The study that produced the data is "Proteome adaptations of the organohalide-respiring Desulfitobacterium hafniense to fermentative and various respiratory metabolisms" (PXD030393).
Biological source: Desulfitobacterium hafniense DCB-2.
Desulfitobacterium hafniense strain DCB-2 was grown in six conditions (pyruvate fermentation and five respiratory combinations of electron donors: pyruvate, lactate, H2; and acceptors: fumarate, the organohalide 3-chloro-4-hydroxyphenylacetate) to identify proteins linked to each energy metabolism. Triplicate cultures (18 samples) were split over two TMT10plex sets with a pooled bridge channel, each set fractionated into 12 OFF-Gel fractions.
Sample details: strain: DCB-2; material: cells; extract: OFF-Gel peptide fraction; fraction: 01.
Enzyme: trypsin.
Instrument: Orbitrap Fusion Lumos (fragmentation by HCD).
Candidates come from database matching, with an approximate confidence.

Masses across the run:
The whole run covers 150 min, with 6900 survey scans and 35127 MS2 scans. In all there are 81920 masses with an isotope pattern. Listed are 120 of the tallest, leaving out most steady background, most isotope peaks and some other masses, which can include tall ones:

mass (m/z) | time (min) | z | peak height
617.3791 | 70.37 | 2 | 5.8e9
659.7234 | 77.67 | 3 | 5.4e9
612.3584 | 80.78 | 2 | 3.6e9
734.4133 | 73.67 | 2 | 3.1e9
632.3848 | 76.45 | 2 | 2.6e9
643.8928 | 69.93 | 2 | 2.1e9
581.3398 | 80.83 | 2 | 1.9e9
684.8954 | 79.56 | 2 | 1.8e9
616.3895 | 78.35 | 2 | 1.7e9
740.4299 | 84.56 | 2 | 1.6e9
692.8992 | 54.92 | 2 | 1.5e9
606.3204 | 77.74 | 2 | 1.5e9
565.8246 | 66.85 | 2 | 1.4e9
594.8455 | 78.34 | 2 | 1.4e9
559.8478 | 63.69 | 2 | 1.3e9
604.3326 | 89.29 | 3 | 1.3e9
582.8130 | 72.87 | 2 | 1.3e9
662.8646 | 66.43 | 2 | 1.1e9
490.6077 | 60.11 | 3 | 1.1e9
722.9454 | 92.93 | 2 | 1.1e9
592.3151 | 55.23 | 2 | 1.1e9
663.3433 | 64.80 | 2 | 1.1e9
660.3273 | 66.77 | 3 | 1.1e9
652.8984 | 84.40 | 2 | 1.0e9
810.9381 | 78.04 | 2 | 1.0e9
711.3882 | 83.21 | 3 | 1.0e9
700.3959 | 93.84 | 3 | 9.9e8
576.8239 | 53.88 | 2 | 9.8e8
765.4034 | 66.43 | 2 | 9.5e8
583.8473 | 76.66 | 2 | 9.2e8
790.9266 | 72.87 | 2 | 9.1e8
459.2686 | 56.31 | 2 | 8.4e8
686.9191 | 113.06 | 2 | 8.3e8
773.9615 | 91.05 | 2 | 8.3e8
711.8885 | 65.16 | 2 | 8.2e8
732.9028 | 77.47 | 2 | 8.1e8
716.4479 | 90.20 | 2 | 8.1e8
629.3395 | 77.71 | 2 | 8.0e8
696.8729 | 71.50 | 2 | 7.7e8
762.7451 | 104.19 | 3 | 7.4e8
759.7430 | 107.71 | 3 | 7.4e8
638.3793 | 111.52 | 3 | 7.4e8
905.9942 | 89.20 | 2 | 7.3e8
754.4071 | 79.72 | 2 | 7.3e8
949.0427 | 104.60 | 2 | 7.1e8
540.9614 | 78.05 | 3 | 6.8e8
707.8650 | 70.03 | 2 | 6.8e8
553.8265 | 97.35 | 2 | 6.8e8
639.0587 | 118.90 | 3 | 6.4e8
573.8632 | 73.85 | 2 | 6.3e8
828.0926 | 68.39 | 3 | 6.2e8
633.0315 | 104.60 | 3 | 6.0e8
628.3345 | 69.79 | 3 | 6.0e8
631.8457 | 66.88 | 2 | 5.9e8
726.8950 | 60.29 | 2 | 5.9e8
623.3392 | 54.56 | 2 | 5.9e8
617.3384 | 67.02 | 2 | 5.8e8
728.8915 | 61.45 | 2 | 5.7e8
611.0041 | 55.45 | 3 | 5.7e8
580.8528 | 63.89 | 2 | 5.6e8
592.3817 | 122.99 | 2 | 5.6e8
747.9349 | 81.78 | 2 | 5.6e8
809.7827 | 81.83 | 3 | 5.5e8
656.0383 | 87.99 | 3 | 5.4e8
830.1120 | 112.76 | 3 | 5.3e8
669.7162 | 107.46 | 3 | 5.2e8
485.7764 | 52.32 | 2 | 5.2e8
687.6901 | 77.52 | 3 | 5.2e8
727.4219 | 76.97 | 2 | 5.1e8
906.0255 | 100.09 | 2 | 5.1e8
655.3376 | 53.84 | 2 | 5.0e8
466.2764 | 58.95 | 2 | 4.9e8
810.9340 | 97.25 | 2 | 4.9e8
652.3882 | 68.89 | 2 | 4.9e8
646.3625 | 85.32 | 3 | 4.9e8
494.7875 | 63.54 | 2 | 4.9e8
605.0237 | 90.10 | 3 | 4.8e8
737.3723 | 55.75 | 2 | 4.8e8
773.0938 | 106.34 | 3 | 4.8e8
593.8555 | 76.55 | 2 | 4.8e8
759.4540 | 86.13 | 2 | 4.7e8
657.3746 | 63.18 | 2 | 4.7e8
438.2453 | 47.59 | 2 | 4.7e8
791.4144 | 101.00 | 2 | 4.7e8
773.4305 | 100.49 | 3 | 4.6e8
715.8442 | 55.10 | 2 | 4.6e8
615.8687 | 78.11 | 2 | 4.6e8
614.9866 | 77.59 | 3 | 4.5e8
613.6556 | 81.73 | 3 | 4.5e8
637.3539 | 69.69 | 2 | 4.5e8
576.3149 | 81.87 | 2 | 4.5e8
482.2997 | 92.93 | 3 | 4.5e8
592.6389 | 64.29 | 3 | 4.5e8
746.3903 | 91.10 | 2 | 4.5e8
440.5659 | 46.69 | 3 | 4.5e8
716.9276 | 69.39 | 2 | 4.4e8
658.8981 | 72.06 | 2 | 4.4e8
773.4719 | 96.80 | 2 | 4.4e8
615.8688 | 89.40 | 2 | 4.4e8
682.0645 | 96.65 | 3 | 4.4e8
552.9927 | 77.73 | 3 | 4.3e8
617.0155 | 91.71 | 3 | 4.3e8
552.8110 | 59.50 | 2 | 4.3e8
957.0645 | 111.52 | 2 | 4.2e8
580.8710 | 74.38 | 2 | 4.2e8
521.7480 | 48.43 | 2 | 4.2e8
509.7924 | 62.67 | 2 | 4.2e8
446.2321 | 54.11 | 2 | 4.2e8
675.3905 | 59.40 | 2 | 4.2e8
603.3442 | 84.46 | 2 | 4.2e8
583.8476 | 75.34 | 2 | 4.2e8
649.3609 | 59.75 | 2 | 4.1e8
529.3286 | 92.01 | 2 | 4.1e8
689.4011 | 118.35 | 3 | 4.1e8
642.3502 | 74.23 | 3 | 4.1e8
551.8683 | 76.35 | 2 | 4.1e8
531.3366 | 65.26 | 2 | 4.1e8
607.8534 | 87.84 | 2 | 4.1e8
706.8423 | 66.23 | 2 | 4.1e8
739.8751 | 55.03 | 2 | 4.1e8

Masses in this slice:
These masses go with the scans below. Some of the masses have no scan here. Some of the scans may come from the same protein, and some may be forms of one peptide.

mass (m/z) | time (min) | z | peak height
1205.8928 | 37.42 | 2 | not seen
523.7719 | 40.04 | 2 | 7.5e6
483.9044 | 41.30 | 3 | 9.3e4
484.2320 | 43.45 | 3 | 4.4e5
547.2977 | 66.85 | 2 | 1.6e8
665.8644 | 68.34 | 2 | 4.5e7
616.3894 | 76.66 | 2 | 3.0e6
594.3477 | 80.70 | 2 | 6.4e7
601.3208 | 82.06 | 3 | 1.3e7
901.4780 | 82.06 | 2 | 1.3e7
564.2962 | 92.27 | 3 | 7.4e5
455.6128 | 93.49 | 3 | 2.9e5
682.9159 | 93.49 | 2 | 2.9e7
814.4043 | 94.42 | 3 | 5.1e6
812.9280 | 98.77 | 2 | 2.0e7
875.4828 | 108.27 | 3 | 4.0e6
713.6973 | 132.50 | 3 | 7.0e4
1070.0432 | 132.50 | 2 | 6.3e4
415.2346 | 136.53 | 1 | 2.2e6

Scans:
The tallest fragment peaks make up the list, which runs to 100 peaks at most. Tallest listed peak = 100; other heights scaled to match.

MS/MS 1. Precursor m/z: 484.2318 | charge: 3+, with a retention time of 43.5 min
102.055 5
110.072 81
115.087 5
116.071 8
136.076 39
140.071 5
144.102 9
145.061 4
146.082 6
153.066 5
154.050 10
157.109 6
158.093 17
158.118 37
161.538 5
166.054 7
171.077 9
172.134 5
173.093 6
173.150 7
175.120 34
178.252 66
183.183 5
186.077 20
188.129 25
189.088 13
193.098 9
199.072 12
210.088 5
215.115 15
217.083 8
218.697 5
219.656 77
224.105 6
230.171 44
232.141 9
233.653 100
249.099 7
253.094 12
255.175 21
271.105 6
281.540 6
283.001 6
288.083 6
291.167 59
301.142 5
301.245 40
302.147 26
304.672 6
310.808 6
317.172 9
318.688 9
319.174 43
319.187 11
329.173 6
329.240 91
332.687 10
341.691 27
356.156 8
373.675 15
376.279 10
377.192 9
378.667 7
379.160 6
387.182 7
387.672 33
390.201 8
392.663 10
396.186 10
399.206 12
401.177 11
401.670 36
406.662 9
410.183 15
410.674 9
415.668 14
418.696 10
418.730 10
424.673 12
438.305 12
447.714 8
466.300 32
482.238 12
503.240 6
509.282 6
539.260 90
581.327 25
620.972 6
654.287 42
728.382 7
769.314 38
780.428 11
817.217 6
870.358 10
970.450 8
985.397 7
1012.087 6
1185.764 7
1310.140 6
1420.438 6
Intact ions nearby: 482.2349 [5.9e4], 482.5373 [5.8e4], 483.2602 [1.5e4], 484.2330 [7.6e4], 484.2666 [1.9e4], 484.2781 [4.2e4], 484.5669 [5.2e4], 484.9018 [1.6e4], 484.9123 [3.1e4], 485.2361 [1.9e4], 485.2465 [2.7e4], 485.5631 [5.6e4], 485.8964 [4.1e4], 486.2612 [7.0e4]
Peak labels: 110.07: imm. H; 136.08: imm. Y; 145.06: int. SG; 157.11: y1-18; 158.09: y1-17; 175.12: y1; 189.09: int. N[Deamidated]T-28; 199.07: int. N[Deamidated]T-18; 215.12: y2-17; 217.08: int. N[Deamidated]T; 230.17: tag ion; 232.14: y2; 233.65: b2^2; 253.09: int. HN[Deamidated]; 288.08: int. DDG; 291.17: b3^2; 301.25: a1; 302.15: y3-17; 319.17: y3; 329.24: b1; 332.69: b4-18^2; 341.69: b4^2; 390.20: b5-18^2; 399.21: b5^2; 438.31: a2; 447.71: b6-18^2; 466.30: b2; 482.24: y4; 539.26: y5; 581.33: b3; 654.29: y6; 769.31: y7; 870.36: y8; 985.40: y9
Top hit: [TMT6plex]-VHN[Deamidated]TDDGYSGR [0.99]

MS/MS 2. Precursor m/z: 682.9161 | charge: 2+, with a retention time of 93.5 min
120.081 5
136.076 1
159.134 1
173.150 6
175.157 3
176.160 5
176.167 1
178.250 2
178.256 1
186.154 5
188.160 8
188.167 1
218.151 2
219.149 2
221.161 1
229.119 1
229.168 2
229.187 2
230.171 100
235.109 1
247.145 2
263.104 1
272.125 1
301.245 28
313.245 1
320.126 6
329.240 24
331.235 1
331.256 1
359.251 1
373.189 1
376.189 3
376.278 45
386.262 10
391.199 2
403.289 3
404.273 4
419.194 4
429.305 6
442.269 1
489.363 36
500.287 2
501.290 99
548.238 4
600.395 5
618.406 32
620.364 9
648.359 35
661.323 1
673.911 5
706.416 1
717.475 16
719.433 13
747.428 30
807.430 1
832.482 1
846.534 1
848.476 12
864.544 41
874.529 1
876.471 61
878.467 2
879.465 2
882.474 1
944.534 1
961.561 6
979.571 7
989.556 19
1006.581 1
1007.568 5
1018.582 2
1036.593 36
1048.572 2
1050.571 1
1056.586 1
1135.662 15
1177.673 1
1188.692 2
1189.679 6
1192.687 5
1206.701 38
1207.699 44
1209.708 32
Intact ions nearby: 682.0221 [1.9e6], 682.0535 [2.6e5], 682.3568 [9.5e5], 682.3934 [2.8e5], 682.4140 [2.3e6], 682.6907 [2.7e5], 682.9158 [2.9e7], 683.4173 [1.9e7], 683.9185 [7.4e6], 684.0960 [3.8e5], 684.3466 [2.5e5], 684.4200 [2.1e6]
Peak labels: 120.08: imm. F; 219.15: int. FV-28; 229.12: int. VE; 230.17: tag ion; 235.11: int. DF-28; 247.15: int. FV; 263.10: int. DF; 301.25: a1; 320.13: int. GDF; 329.24: b1; 359.25: y1-17; 376.19: int. FVE; 376.28: y1; 386.26: b2; 419.19: int. GDFV; 489.36: y2; 501.29: b3; 600.40: y3-18; 618.41: y3; 620.36: a4; 648.36: b4; 673.91: prec-18^2; 717.48: y4; 719.43: a5; 747.43: b5; 846.53: y5-18; 848.48: a6; 864.54: y5; 876.47: b6; 961.56: y6-18; 979.57: y6; 989.56: b7; 1018.58: y7-18; 1036.59: y7
Top hit: [TMT6plex]-VGDFVEIK[TMT6plex] [0.99]

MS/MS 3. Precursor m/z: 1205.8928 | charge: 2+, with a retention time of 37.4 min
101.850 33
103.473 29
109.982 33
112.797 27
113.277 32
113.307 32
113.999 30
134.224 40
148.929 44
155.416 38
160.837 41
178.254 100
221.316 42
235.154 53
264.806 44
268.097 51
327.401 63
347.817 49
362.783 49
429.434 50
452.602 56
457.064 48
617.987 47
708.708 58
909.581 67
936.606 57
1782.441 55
Peak labels: no ion series assigned
Top hit: unassigned

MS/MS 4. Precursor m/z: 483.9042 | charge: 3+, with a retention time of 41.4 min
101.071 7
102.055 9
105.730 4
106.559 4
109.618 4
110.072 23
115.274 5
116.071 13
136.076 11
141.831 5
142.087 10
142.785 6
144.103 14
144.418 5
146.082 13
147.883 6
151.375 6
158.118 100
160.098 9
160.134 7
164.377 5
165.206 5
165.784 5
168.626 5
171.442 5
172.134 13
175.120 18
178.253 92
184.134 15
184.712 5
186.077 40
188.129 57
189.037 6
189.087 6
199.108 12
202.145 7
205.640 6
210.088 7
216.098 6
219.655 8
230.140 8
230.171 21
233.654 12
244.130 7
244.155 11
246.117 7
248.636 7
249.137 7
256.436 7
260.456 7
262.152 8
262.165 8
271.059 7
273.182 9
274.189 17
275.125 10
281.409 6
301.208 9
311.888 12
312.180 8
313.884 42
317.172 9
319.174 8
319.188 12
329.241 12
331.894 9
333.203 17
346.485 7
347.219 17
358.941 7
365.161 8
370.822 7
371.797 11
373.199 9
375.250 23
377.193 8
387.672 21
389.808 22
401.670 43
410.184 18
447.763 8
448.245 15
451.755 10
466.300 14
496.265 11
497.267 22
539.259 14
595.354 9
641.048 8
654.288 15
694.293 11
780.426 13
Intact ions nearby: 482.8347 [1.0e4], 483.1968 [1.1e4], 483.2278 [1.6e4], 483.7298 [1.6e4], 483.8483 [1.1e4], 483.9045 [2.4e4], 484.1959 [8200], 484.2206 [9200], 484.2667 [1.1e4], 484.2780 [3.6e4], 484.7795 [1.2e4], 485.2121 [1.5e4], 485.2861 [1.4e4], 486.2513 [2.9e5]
Relative to scan 1, the neutral mass is about 0.98 Da lighter. The peaks in common include scan 1's b1, b2, b2^2, y1, y3, y5 and y6.
Peak labels: 110.07: imm. H; 136.08: imm. Y; 175.12: y1; 230.17: tag ion; 233.65: b2^2; 319.17: y3; 329.24: b1; 466.30: b2; 539.26: y5; 654.29: y6
Top hit: [TMT6plex]-VHNTDDGYSGR [0.90]

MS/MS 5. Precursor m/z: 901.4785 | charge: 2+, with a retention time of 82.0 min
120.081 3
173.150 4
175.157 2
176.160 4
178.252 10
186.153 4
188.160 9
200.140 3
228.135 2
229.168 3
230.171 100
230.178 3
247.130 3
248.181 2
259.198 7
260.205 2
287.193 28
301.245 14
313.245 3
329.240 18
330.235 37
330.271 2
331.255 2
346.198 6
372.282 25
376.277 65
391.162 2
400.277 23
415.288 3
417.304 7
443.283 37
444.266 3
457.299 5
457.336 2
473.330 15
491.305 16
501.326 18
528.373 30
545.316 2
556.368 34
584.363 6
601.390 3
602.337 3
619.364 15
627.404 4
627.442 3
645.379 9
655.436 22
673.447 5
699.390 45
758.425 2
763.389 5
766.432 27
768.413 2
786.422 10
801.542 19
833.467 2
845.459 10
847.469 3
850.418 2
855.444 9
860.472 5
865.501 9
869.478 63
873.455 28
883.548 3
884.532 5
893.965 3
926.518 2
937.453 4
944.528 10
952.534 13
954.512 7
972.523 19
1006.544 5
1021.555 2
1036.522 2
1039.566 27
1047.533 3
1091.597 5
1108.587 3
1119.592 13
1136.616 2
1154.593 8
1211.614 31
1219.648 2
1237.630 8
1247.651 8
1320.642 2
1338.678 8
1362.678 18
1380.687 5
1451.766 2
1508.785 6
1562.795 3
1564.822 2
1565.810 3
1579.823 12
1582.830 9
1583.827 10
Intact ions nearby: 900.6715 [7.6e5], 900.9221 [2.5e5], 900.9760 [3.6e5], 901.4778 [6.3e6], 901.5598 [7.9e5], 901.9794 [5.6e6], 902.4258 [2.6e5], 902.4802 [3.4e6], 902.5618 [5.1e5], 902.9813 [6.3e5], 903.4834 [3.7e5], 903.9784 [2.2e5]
Peak labels: 120.08: imm. F; 230.17: tag ion; 259.20: a1; 287.19: b1; 372.28: a2; 376.28: y1; 391.16: int. FQD; 400.28: b2; 473.33: a3; 491.31: y2; 501.33: b3; 584.36: b4-64; 602.34: y3-17; 619.36: y3; 699.39: b5-64; 763.39: b5; 766.43: y4; 786.42: b6-64; 850.42: b6; 865.50: y5; 869.48: prec-64^2; 873.46: b7-64; 937.45: b7; 952.53: y6; 972.52: b8-64; 1021.56: y7-18; 1036.52: b8; 1039.57: y7; 1119.59: b9-64; 1154.59: y8; 1237.63: y9-64; 1247.65: b10-64; 1338.68: y10-64; 1362.68: b11-64; 1451.77: y11-64
Top hit: [TMT6plex]-GLTM[Oxidation]DSSVFQDK[TMT6plex] [0.99]

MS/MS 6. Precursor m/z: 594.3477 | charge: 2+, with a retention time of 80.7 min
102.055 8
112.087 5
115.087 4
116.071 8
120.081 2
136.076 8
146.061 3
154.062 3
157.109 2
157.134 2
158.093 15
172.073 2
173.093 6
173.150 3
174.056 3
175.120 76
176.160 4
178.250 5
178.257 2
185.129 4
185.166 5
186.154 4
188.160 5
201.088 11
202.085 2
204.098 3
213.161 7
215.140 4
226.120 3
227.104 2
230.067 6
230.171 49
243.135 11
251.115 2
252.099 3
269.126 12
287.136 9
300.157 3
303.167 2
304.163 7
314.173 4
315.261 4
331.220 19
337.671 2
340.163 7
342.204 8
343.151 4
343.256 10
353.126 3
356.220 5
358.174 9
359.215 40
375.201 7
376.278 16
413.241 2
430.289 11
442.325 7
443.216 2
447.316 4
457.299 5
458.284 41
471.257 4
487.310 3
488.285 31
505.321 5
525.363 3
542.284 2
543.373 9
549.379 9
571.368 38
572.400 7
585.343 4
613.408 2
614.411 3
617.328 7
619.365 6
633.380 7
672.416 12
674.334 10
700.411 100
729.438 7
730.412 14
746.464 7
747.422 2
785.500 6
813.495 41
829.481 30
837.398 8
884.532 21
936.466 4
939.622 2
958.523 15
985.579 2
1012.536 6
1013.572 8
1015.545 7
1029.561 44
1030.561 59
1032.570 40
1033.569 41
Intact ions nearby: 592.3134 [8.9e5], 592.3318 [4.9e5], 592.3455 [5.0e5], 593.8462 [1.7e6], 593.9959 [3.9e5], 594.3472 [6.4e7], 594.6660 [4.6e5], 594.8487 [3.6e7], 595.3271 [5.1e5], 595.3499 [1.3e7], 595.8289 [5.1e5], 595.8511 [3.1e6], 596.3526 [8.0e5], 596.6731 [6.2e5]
Peak labels: 102.06: imm. E; 112.09: imm. R-17; 157.11: y1-18; 157.13: int. LA-28; 158.09: y1-17; 173.09: int. AE-28; 175.12: y1; 185.13: int. LA; 185.17: int. VL-28; 201.09: int. AE; 213.16: int. VL; 215.14: int. LE-28; 230.17: tag ion; 243.14: int. LE; 287.14: y2-17; 304.16: y2; 314.17: int. ELA; 331.22: a1; 342.20: int. VLE; 356.22: int. LEL; 358.17: y3-17; 359.22: b1; 375.20: y3; 430.29: a2; 443.22: int. ELAE; 458.28: b2; 471.26: y4-17; 488.29: y4; 543.37: a3; 571.37: b3; 585.34: prec-18^2; 617.33: y5; 672.42: a4; 700.41: b4; 730.41: y6; 785.50: a5; 813.50: b5; 829.48: y7; 884.53: b6; 985.58: a7; 1013.57: b7
Top hit: [TMT6plex]-EVLELAER [0.99]

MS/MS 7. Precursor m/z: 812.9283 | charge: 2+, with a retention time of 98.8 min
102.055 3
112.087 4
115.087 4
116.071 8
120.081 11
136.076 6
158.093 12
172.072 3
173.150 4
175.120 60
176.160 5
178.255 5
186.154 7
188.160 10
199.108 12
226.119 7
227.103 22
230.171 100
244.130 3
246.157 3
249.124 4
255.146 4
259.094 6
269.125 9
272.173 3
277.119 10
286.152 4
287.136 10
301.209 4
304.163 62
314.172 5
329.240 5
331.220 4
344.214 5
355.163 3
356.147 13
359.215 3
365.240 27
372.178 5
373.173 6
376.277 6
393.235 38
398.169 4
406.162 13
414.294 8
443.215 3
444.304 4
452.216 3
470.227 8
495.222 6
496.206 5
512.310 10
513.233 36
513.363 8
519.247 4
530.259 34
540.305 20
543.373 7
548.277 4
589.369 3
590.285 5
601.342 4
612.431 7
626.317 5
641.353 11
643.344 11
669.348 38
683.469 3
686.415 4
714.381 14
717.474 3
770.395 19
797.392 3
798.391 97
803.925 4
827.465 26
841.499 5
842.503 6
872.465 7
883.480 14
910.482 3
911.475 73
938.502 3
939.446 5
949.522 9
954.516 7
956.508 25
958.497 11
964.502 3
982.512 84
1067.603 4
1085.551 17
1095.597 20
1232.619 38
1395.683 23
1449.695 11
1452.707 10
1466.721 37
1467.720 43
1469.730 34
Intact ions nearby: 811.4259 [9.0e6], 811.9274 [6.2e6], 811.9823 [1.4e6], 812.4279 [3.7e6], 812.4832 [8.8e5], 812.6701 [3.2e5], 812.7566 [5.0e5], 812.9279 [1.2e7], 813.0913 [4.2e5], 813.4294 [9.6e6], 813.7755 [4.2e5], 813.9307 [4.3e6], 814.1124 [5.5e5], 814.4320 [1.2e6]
Peak labels: 102.06: imm. E; 112.09: imm. R-17; 120.08: imm. F; 136.08: imm. Y; 158.09: y1-17; 175.12: y1; 199.11: int. PE-28; 227.10: int. PE; 230.17: tag ion; 249.12: int. FE-28; 259.09: int. EE; 277.12: int. FE; 286.15: y2-18; 287.14: y2-17; 304.16: y2; 314.17: int. ELA; 356.15: int. PEE; 365.24: a1; 372.18: int. EEL; 393.24: b1; 406.16: int. FEE; 443.22: int. EELA; 512.31: a2; 513.23: y4-17; 519.25: int. FEEL; 530.26: y4; 540.31: b2; 626.32: y5-17; 641.35: a3; 643.34: y5; 669.35: b3; 714.38: y6; 770.40: a4; 798.39: b4; 803.93: prec-18^2; 827.47: y7; 883.48: a5; 911.48: b5; 938.50: y8-18; 954.52: a6; 956.51: y8; 964.50: b6-18; 982.51: b6; 1067.60: a7; 1085.55: y9; 1095.60: b7; 1232.62: y10
Top hit: [TMT6plex]-YFEELALPEER [0.99]

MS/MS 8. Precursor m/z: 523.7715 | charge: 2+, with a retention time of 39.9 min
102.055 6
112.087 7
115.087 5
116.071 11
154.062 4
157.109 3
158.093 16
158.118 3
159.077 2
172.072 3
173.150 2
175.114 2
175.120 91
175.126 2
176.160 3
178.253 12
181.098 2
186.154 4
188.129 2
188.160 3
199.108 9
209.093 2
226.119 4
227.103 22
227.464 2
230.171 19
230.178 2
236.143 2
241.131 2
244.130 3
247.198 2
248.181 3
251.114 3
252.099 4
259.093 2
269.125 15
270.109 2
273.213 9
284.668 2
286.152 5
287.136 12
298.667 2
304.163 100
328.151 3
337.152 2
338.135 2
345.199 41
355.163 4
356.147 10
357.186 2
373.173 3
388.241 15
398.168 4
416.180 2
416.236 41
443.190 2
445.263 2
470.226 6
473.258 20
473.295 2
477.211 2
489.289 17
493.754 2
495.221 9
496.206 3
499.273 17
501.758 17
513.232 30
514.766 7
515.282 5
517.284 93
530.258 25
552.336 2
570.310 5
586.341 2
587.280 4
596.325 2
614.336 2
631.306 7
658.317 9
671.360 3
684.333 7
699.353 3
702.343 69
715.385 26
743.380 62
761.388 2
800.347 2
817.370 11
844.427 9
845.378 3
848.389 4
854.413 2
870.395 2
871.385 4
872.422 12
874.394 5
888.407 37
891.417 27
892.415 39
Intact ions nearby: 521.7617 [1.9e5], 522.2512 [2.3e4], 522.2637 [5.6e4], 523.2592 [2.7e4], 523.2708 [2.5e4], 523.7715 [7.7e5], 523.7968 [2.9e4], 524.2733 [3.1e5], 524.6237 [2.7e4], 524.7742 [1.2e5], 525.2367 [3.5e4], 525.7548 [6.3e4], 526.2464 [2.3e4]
Peak labels: 102.06: imm. E; 112.09: imm. R-17; 157.11: y1-18; 158.09: y1-17; 175.12: y1; 181.10: int. TP-18; 199.11: int. TP; 209.09: int. PE-18; 227.10: int. PE; 230.17: tag ion; 259.09: int. EE; 286.15: y2-18; 287.14: y2-17; 304.16: y2; 328.15: int. TPE; 338.14: int. PEE-18; 345.20: b1; 356.15: int. PEE; 388.24: a2; 416.18: y3-17; 416.24: b2; 489.29: a3; 499.27: b3-18; 513.23: y4-17; 514.77: prec-18^2; 517.28: b3; 530.26: y4; 586.34: a4; 596.33: b4-18; 614.34: b4; 631.31: y5; 684.33: y6-18; 702.34: y6; 715.39: a5; 743.38: b5; 844.43: a6; 854.41: b6-18; 872.42: b6
Top hit: [TMT6plex]-DATPEER [0.99]

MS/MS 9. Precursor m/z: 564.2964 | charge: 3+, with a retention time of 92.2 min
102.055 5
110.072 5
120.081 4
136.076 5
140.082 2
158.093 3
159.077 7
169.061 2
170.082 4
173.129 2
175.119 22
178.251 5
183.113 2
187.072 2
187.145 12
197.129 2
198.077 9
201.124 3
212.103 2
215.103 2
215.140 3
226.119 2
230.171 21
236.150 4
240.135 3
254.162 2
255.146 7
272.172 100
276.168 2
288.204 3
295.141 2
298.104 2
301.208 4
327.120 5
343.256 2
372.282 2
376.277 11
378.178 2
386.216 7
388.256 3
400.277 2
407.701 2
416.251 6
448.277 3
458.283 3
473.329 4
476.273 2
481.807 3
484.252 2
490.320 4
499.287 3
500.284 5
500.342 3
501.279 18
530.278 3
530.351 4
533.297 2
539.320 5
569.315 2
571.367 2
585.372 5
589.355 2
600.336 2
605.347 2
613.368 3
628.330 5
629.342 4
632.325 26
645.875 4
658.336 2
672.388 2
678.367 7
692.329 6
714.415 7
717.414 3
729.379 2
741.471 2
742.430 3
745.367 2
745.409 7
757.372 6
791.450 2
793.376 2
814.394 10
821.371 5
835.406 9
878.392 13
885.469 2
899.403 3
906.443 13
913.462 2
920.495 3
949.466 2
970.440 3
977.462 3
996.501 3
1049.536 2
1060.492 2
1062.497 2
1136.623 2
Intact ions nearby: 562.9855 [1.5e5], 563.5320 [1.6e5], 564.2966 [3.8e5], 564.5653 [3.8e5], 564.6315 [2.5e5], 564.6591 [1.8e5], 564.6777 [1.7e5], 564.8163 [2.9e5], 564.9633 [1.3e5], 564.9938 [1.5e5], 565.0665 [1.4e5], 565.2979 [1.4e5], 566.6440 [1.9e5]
Peak labels: 102.06: imm. E; 158.09: y1-17; 175.12: y1; 230.17: tag ion; 254.16: y2-18; 255.15: y2-17; 272.17: y2; 388.26: a1; 416.25: b1; 499.29: b2-64; 500.28: y4; 613.37: y5; 628.33: b3-64; 692.33: b3; 714.42: y6; 757.37: b4-64; 793.38: a4; 814.39: b5-64; 821.37: b4; 878.39: b5; 913.46: b6-64; 949.47: a6; 977.46: b6; 1060.49: b7-18
Top hit: [TMT6plex]-WM[Oxidation]EEGVTIIDPR [0.98]

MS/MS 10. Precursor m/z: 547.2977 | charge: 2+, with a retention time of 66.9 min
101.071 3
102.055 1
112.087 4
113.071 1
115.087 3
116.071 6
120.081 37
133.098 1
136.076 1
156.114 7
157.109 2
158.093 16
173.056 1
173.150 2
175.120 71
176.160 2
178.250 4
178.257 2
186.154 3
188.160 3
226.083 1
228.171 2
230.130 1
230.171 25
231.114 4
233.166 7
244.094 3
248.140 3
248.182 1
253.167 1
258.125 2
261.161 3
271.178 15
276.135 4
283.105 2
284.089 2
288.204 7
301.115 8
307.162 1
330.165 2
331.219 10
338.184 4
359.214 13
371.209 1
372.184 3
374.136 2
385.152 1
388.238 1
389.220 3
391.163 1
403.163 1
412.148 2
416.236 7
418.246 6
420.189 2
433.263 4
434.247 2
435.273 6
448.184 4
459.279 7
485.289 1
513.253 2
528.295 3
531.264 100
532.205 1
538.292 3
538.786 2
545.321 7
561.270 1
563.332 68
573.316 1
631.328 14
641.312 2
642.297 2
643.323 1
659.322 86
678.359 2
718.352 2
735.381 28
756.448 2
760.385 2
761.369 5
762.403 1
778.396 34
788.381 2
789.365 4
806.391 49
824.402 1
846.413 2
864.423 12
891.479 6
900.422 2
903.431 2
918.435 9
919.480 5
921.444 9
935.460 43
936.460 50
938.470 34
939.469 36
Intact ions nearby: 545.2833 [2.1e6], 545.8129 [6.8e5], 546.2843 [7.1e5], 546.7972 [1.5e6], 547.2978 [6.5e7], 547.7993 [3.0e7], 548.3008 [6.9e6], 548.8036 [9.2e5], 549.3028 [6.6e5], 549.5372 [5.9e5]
Peak labels: 101.07: imm. Q; 102.06: imm. E; 112.09: imm. R-17; 120.08: imm. F; 157.11: y1-18; 158.09: y1-17; 173.06: int. GD; 175.12: y1; 230.17: tag ion; 233.17: int. FL-28; 244.09: int. DQ; 248.14: int. QF-28; 261.16: int. FL; 271.18: y2-17; 276.14: int. QF; 288.20: y2; 301.12: int. GDQ; 331.22: a1; 359.21: b1; 388.24: a2; 389.22: int. QFL; 391.16: int. DQF; 416.24: b2; 418.25: y3-17; 435.27: y3; 448.18: int. GDQF; 513.25: b3-18; 531.26: b3; 538.29: prec-18^2; 538.79: prec-17^2; 545.32: y4-18; 563.33: y4; 631.33: a4; 641.31: b4-18; 642.30: b4-17; 659.32: b4; 678.36: y5; 718.35: y6-17; 735.38: y6; 778.40: a5; 788.38: b5-18; 789.37: b5-17; 806.39: b5; 891.48: a6; 919.48: b6
Top hit: [TMT6plex]-EGDQFLR [0.99]

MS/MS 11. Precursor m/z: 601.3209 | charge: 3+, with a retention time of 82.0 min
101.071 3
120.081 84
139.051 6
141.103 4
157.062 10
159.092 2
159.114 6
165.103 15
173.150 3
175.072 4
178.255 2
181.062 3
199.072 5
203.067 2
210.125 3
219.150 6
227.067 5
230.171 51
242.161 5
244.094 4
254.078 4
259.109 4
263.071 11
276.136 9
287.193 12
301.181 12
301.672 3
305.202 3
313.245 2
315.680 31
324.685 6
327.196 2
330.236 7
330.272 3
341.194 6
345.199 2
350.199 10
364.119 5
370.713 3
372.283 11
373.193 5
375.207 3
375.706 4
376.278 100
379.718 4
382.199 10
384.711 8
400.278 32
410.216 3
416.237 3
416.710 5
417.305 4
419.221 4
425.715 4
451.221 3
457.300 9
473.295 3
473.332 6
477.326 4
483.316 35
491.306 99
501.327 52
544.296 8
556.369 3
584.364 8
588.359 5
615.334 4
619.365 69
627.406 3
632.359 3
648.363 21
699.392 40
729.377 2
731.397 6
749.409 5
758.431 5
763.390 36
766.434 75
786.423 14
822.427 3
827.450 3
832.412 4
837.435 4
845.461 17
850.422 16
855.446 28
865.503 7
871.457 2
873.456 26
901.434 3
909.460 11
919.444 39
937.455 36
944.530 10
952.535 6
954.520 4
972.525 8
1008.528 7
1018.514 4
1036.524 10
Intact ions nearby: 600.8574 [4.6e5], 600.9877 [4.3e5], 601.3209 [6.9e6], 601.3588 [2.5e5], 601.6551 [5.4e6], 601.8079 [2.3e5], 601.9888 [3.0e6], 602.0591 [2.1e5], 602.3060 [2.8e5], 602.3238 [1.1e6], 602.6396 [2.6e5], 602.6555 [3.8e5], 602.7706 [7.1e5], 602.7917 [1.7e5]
Same neutral mass as scan 5, in a different charge state and at about the same time. Recurring here: that scan's b7, b8, y1, y2, y3, y4, y5 and y6.
Peak labels: 101.07: imm. Q; 120.08: imm. F; 157.06: int. SS-18; 175.07: int. SS; 203.07: int. DS; 230.17: tag ion; 244.09: int. QD; 263.07: int. M[Oxidation]D; 276.14: int. FQ; 287.19: b1; 301.18: y3-18^2; 301.67: y3-17^2; 364.12: int. TM[Oxidation]D; 372.28: a2; 375.21: y4-17^2; 376.28: y1; 400.28: b2; 473.30: y2-18; 473.33: a3; 483.32: b3-18; 491.31: y2; 501.33: b3; 584.36: b4-64; 619.37: y3; 648.36: b4; 699.39: b5-64; 749.41: y4-17; 763.39: b5; 766.43: y4; 786.42: b6-64; 822.43: a6; 832.41: b6-18; 850.42: b6; 865.50: y5; 873.46: b7-64; 909.46: a7; 919.44: b7-18; 937.46: b7; 952.54: y6; 972.53: b8-64; 1008.53: a8; 1018.51: b8-18; 1036.52: b8
Top hit: [TMT6plex]-GLTM[Oxidation]DSSVFQDK[TMT6plex] [0.99]

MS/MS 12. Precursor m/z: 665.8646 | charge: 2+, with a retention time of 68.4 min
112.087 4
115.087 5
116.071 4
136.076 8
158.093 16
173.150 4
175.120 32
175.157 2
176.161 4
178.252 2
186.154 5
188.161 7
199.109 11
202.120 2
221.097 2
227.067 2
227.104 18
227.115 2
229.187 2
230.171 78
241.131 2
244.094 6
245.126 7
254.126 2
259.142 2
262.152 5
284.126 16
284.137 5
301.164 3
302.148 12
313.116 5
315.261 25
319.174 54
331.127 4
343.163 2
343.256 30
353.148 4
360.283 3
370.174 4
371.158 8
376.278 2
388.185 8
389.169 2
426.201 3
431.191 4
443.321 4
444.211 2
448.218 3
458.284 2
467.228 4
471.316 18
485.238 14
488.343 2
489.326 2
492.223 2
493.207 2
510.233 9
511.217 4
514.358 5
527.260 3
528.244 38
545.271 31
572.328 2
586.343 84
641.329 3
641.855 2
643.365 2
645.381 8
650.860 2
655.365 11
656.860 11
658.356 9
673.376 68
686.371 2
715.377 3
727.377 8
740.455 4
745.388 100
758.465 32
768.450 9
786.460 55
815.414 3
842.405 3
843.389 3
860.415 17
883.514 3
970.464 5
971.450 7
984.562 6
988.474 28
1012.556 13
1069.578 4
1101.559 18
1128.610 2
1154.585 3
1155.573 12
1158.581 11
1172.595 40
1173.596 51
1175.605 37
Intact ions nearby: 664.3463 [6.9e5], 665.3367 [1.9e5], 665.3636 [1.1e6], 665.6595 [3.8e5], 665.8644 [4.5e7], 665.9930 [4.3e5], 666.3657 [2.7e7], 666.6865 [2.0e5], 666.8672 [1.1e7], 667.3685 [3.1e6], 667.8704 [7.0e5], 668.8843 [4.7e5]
Peak labels: 112.09: imm. R-17; 158.09: y1-17; 175.12: y1; 199.11: int. PE-28; 227.10: int. PE; 230.17: tag ion; 244.09: int. QD; 245.13: y2-17; 262.15: y2; 284.13: int. PEG; 301.16: y3-18; 302.15: y3-17; 313.12: int. QDS-18; 315.26: a1; 319.17: y3; 331.13: int. QDS; 343.26: b1; 371.16: int. PEGS; 431.19: y4-17; 443.32: a2; 444.21: int. QDSL; 448.22: y4; 471.32: b2; 527.26: y5-18; 528.24: y5-17; 545.27: y5; 586.34: b3; 641.33: y6-17; 645.38: a4; 655.37: b4-18; 656.86: prec-18^2; 658.36: y6; 673.38: b4; 727.38: y7-18; 745.39: y7; 758.47: a5; 768.45: b5-18; 786.46: b5; 842.41: y8-18; 843.39: y8-17; 860.42: y8; 883.51: b6; 970.46: y9-18; 971.45: y9-17; 984.56: a7; 988.47: y9; 1012.56: b7; 1069.58: b8
Top hit: [TMT6plex]-LQDSLPEGSR [0.99]

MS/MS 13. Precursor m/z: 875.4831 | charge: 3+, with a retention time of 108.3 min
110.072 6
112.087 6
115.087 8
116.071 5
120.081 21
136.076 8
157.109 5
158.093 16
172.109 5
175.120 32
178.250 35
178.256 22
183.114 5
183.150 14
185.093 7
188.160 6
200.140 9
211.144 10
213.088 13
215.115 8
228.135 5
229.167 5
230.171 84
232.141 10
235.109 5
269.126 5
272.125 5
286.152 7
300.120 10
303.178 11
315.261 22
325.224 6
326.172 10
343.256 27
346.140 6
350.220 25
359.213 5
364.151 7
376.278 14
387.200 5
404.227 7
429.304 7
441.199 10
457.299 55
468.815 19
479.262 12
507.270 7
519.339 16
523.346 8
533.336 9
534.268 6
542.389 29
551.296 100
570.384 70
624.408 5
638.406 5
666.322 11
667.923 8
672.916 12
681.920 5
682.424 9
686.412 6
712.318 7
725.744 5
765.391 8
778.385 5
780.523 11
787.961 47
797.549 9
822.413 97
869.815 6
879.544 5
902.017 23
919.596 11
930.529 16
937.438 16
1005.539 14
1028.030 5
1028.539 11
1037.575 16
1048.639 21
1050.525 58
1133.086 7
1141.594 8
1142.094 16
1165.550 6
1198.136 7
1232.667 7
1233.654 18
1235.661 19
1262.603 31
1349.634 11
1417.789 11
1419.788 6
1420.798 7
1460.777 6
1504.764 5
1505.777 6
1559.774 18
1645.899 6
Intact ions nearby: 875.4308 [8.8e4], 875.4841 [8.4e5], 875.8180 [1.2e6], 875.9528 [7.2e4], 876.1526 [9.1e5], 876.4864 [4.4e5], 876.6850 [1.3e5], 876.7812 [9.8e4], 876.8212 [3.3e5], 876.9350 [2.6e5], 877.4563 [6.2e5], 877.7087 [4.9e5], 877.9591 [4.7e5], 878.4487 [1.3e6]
Peak labels: 112.09: imm. R-17; 120.08: imm. F; 157.11: y1-18; 158.09: y1-17; 175.12: y1; 183.15: int. IP-28; 185.09: int. SP; 200.14: int. NI-28; 211.14: int. IP; 213.09: int. PD; 215.12: y2-17; 228.14: int. NI; 230.17: tag ion; 232.14: y2; 272.13: int. DGV; 286.15: y3-17; 300.12: int. SPD; 303.18: y3; 315.26: a1; 326.17: int. PDL; 343.26: b1; 346.14: int. DFT-18; 364.15: int. DFT; 387.20: y4-17; 404.23: y4; 429.30: a2; 441.20: int. PDLD; 457.30: b2; 468.82: b6^2; 533.34: b7^2; 534.27: y5-17; 542.39: a3; 551.30: y5; 570.38: b3; 638.41: b9^2; 666.32: y6; 672.92: b10-18^2; 681.92: b10^2; 682.42: b10^2 13C; 765.39: y7; 780.52: b5; 787.96: b12^2; 822.41: y8; 869.82: prec-17^3; 902.02: b14^2; 919.60: b6-17; 930.53: b15^2; 937.44: y9; 1028.03: y19^2; 1028.54: y19^2 13C; 1037.58: b17^2; 1048.64: b7-17; 1050.53: y10; 1133.09: y21-17^2; 1141.59: y21^2; 1142.09: y21^2 13C; 1165.55: y11; 1262.60: y12; 1349.63: y13; 1559.77: y15
Top hit: [TMT6plex]-INIPLREPLSPDLDGVDFTAGR [0.99]

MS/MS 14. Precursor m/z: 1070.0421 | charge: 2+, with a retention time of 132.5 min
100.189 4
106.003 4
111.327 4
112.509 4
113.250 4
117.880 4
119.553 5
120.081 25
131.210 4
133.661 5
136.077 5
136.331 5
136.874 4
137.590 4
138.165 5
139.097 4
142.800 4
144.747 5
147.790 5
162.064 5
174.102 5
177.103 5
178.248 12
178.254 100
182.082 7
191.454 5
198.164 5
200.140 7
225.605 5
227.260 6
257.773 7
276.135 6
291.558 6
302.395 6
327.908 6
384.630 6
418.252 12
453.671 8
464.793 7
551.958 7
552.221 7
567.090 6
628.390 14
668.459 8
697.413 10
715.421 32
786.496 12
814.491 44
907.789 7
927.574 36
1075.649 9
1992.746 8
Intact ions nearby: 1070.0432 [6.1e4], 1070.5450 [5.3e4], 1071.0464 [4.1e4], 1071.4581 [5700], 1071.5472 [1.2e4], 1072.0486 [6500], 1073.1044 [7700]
Peak labels: 120.08: imm. F; 136.08: imm. Y; 182.08: y1; 418.25: b2; 628.39: b4; 697.41: b5-18; 715.42: b5; 786.50: a6; 814.49: b6; 927.57: b7
Top hit: [TMT6plex]-STPLSVLFC[Carbamidomethyl]EYGFQVY [0.90]

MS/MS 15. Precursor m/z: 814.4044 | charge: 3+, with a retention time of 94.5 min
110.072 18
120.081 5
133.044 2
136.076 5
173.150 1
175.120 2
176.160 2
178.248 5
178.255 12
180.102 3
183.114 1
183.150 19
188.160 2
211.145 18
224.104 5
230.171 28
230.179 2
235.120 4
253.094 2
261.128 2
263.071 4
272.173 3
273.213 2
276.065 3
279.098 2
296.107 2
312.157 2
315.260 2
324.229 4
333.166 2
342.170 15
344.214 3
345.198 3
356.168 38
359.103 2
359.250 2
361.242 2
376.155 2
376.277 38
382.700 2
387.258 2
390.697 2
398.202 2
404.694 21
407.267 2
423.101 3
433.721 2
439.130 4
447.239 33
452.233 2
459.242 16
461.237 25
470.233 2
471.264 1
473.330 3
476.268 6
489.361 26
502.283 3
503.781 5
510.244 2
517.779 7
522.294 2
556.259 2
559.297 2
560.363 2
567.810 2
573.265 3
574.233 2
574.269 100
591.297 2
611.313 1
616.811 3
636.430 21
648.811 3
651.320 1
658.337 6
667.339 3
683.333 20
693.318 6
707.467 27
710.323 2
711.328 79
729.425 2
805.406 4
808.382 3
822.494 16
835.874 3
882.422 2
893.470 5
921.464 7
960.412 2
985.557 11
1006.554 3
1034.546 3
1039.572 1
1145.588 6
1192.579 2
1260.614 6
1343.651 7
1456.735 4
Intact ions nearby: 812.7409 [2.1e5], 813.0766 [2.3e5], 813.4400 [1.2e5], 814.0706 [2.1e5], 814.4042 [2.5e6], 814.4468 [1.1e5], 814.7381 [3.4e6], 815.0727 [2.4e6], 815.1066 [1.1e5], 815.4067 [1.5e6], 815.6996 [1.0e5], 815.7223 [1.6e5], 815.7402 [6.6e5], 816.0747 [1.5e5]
Peak labels: 110.07: imm. H; 120.08: imm. F; 133.04: imm. C(cam); 136.08: imm. Y; 183.15: int. PL-28; 211.15: int. PL; 230.17: tag ion; 235.12: int. HP; 253.09: int. DH; 261.13: int. IM[Oxidation]; 263.07: int. M[Oxidation]D; 276.07: int. DC[Carbamidomethyl]; 279.10: int. YD; 324.23: int. PLI; 344.21: b1; 356.17: b4^2; 359.25: y1-17; 376.16: int. IM[Oxidation]D; 376.28: y1; 404.69: b5^2; 423.10: int. M[Oxidation]DC[Carbamidomethyl]; 439.13: int. DC[Carbamidomethyl]Y; 452.23: b6-18^2; 459.24: b2; 461.24: b6^2; 471.26: int. PLIM[Oxidation]; 489.36: y2; 517.78: b7^2; 556.26: b3-18; 574.27: b3; 591.30: b8^2; 636.43: y3; 648.81: b9^2; 683.33: a4; 693.32: b4-18; 707.47: y4; 711.33: b4; 808.38: b5; 822.49: y5; 893.47: a6; 921.46: b6; 985.56: y6; 1006.55: a7; 1034.55: b7; 1145.59: y7; 1260.61: y8; 1343.65: y9-64; 1456.74: y10-64
Top hit: [TMT6plex]-NDDHPLIM[Oxidation]DC[Carbamidomethyl]YDAFLK[TMT6plex] [0.99]

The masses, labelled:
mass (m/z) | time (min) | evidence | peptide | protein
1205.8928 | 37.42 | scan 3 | not assigned | -
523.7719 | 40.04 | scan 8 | [TMT6plex]-DATPEER | glmU
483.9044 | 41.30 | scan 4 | [TMT6plex]-VHNTDDGYSGR | menD
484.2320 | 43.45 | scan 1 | [TMT6plex]-VHN[Deamidated]TDDGYSGR | menD
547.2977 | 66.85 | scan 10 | [TMT6plex]-EGDQFLR | glmU
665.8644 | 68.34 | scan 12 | [TMT6plex]-LQDSLPEGSR | menD
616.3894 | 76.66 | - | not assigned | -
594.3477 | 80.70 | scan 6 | [TMT6plex]-EVLELAER | menD
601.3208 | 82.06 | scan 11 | [TMT6plex]-GLTM[Oxidation]DSSVFQDK[TMT6plex] | menD
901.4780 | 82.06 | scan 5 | [TMT6plex]-GLTM[Oxidation]DSSVFQDK[TMT6plex] | menD
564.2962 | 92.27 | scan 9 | [TMT6plex]-WM[Oxidation]EEGVTIIDPR | glmU
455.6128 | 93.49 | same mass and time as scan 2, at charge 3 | [TMT6plex]-VGDFVEIK[TMT6plex] | glmU
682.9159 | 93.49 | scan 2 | [TMT6plex]-VGDFVEIK[TMT6plex] | glmU
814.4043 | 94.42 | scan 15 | [TMT6plex]-NDDHPLIM[Oxidation]DC[Carbamidomethyl]YDAFLK[TMT6plex] | menD
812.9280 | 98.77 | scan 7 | [TMT6plex]-YFEELALPEER | menD
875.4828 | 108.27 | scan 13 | [TMT6plex]-INIPLREPLSPDLDGVDFTAGR | menD
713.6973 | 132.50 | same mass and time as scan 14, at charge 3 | [TMT6plex]-STPLSVLFC[Carbamidomethyl]EYGFQVY | menD
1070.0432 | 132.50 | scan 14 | [TMT6plex]-STPLSVLFC[Carbamidomethyl]EYGFQVY | menD
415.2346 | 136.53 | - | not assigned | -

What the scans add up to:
- Scans 1, 4, 5, 6, 7, 11, 12, 13, 14 and 15: 8 peptides of 2-succinyl-5-enolpyruvyl-6-hydroxy-3-cyclohexene-1-carboxylate synthase (menD, B8FTY8). These scans cover residues 28-43, 125-135, 163-184, 197-208, 225-232, 247-262, 332-342 and 372-381 of its 550 residues.
- Scans 2, 8, 9 and 10: 4 peptides of Bifunctional protein GlmU (glmU, B8FY55). These scans cover residues 144-150, 156-162, 246-257 and 342-349 of its 453 residues.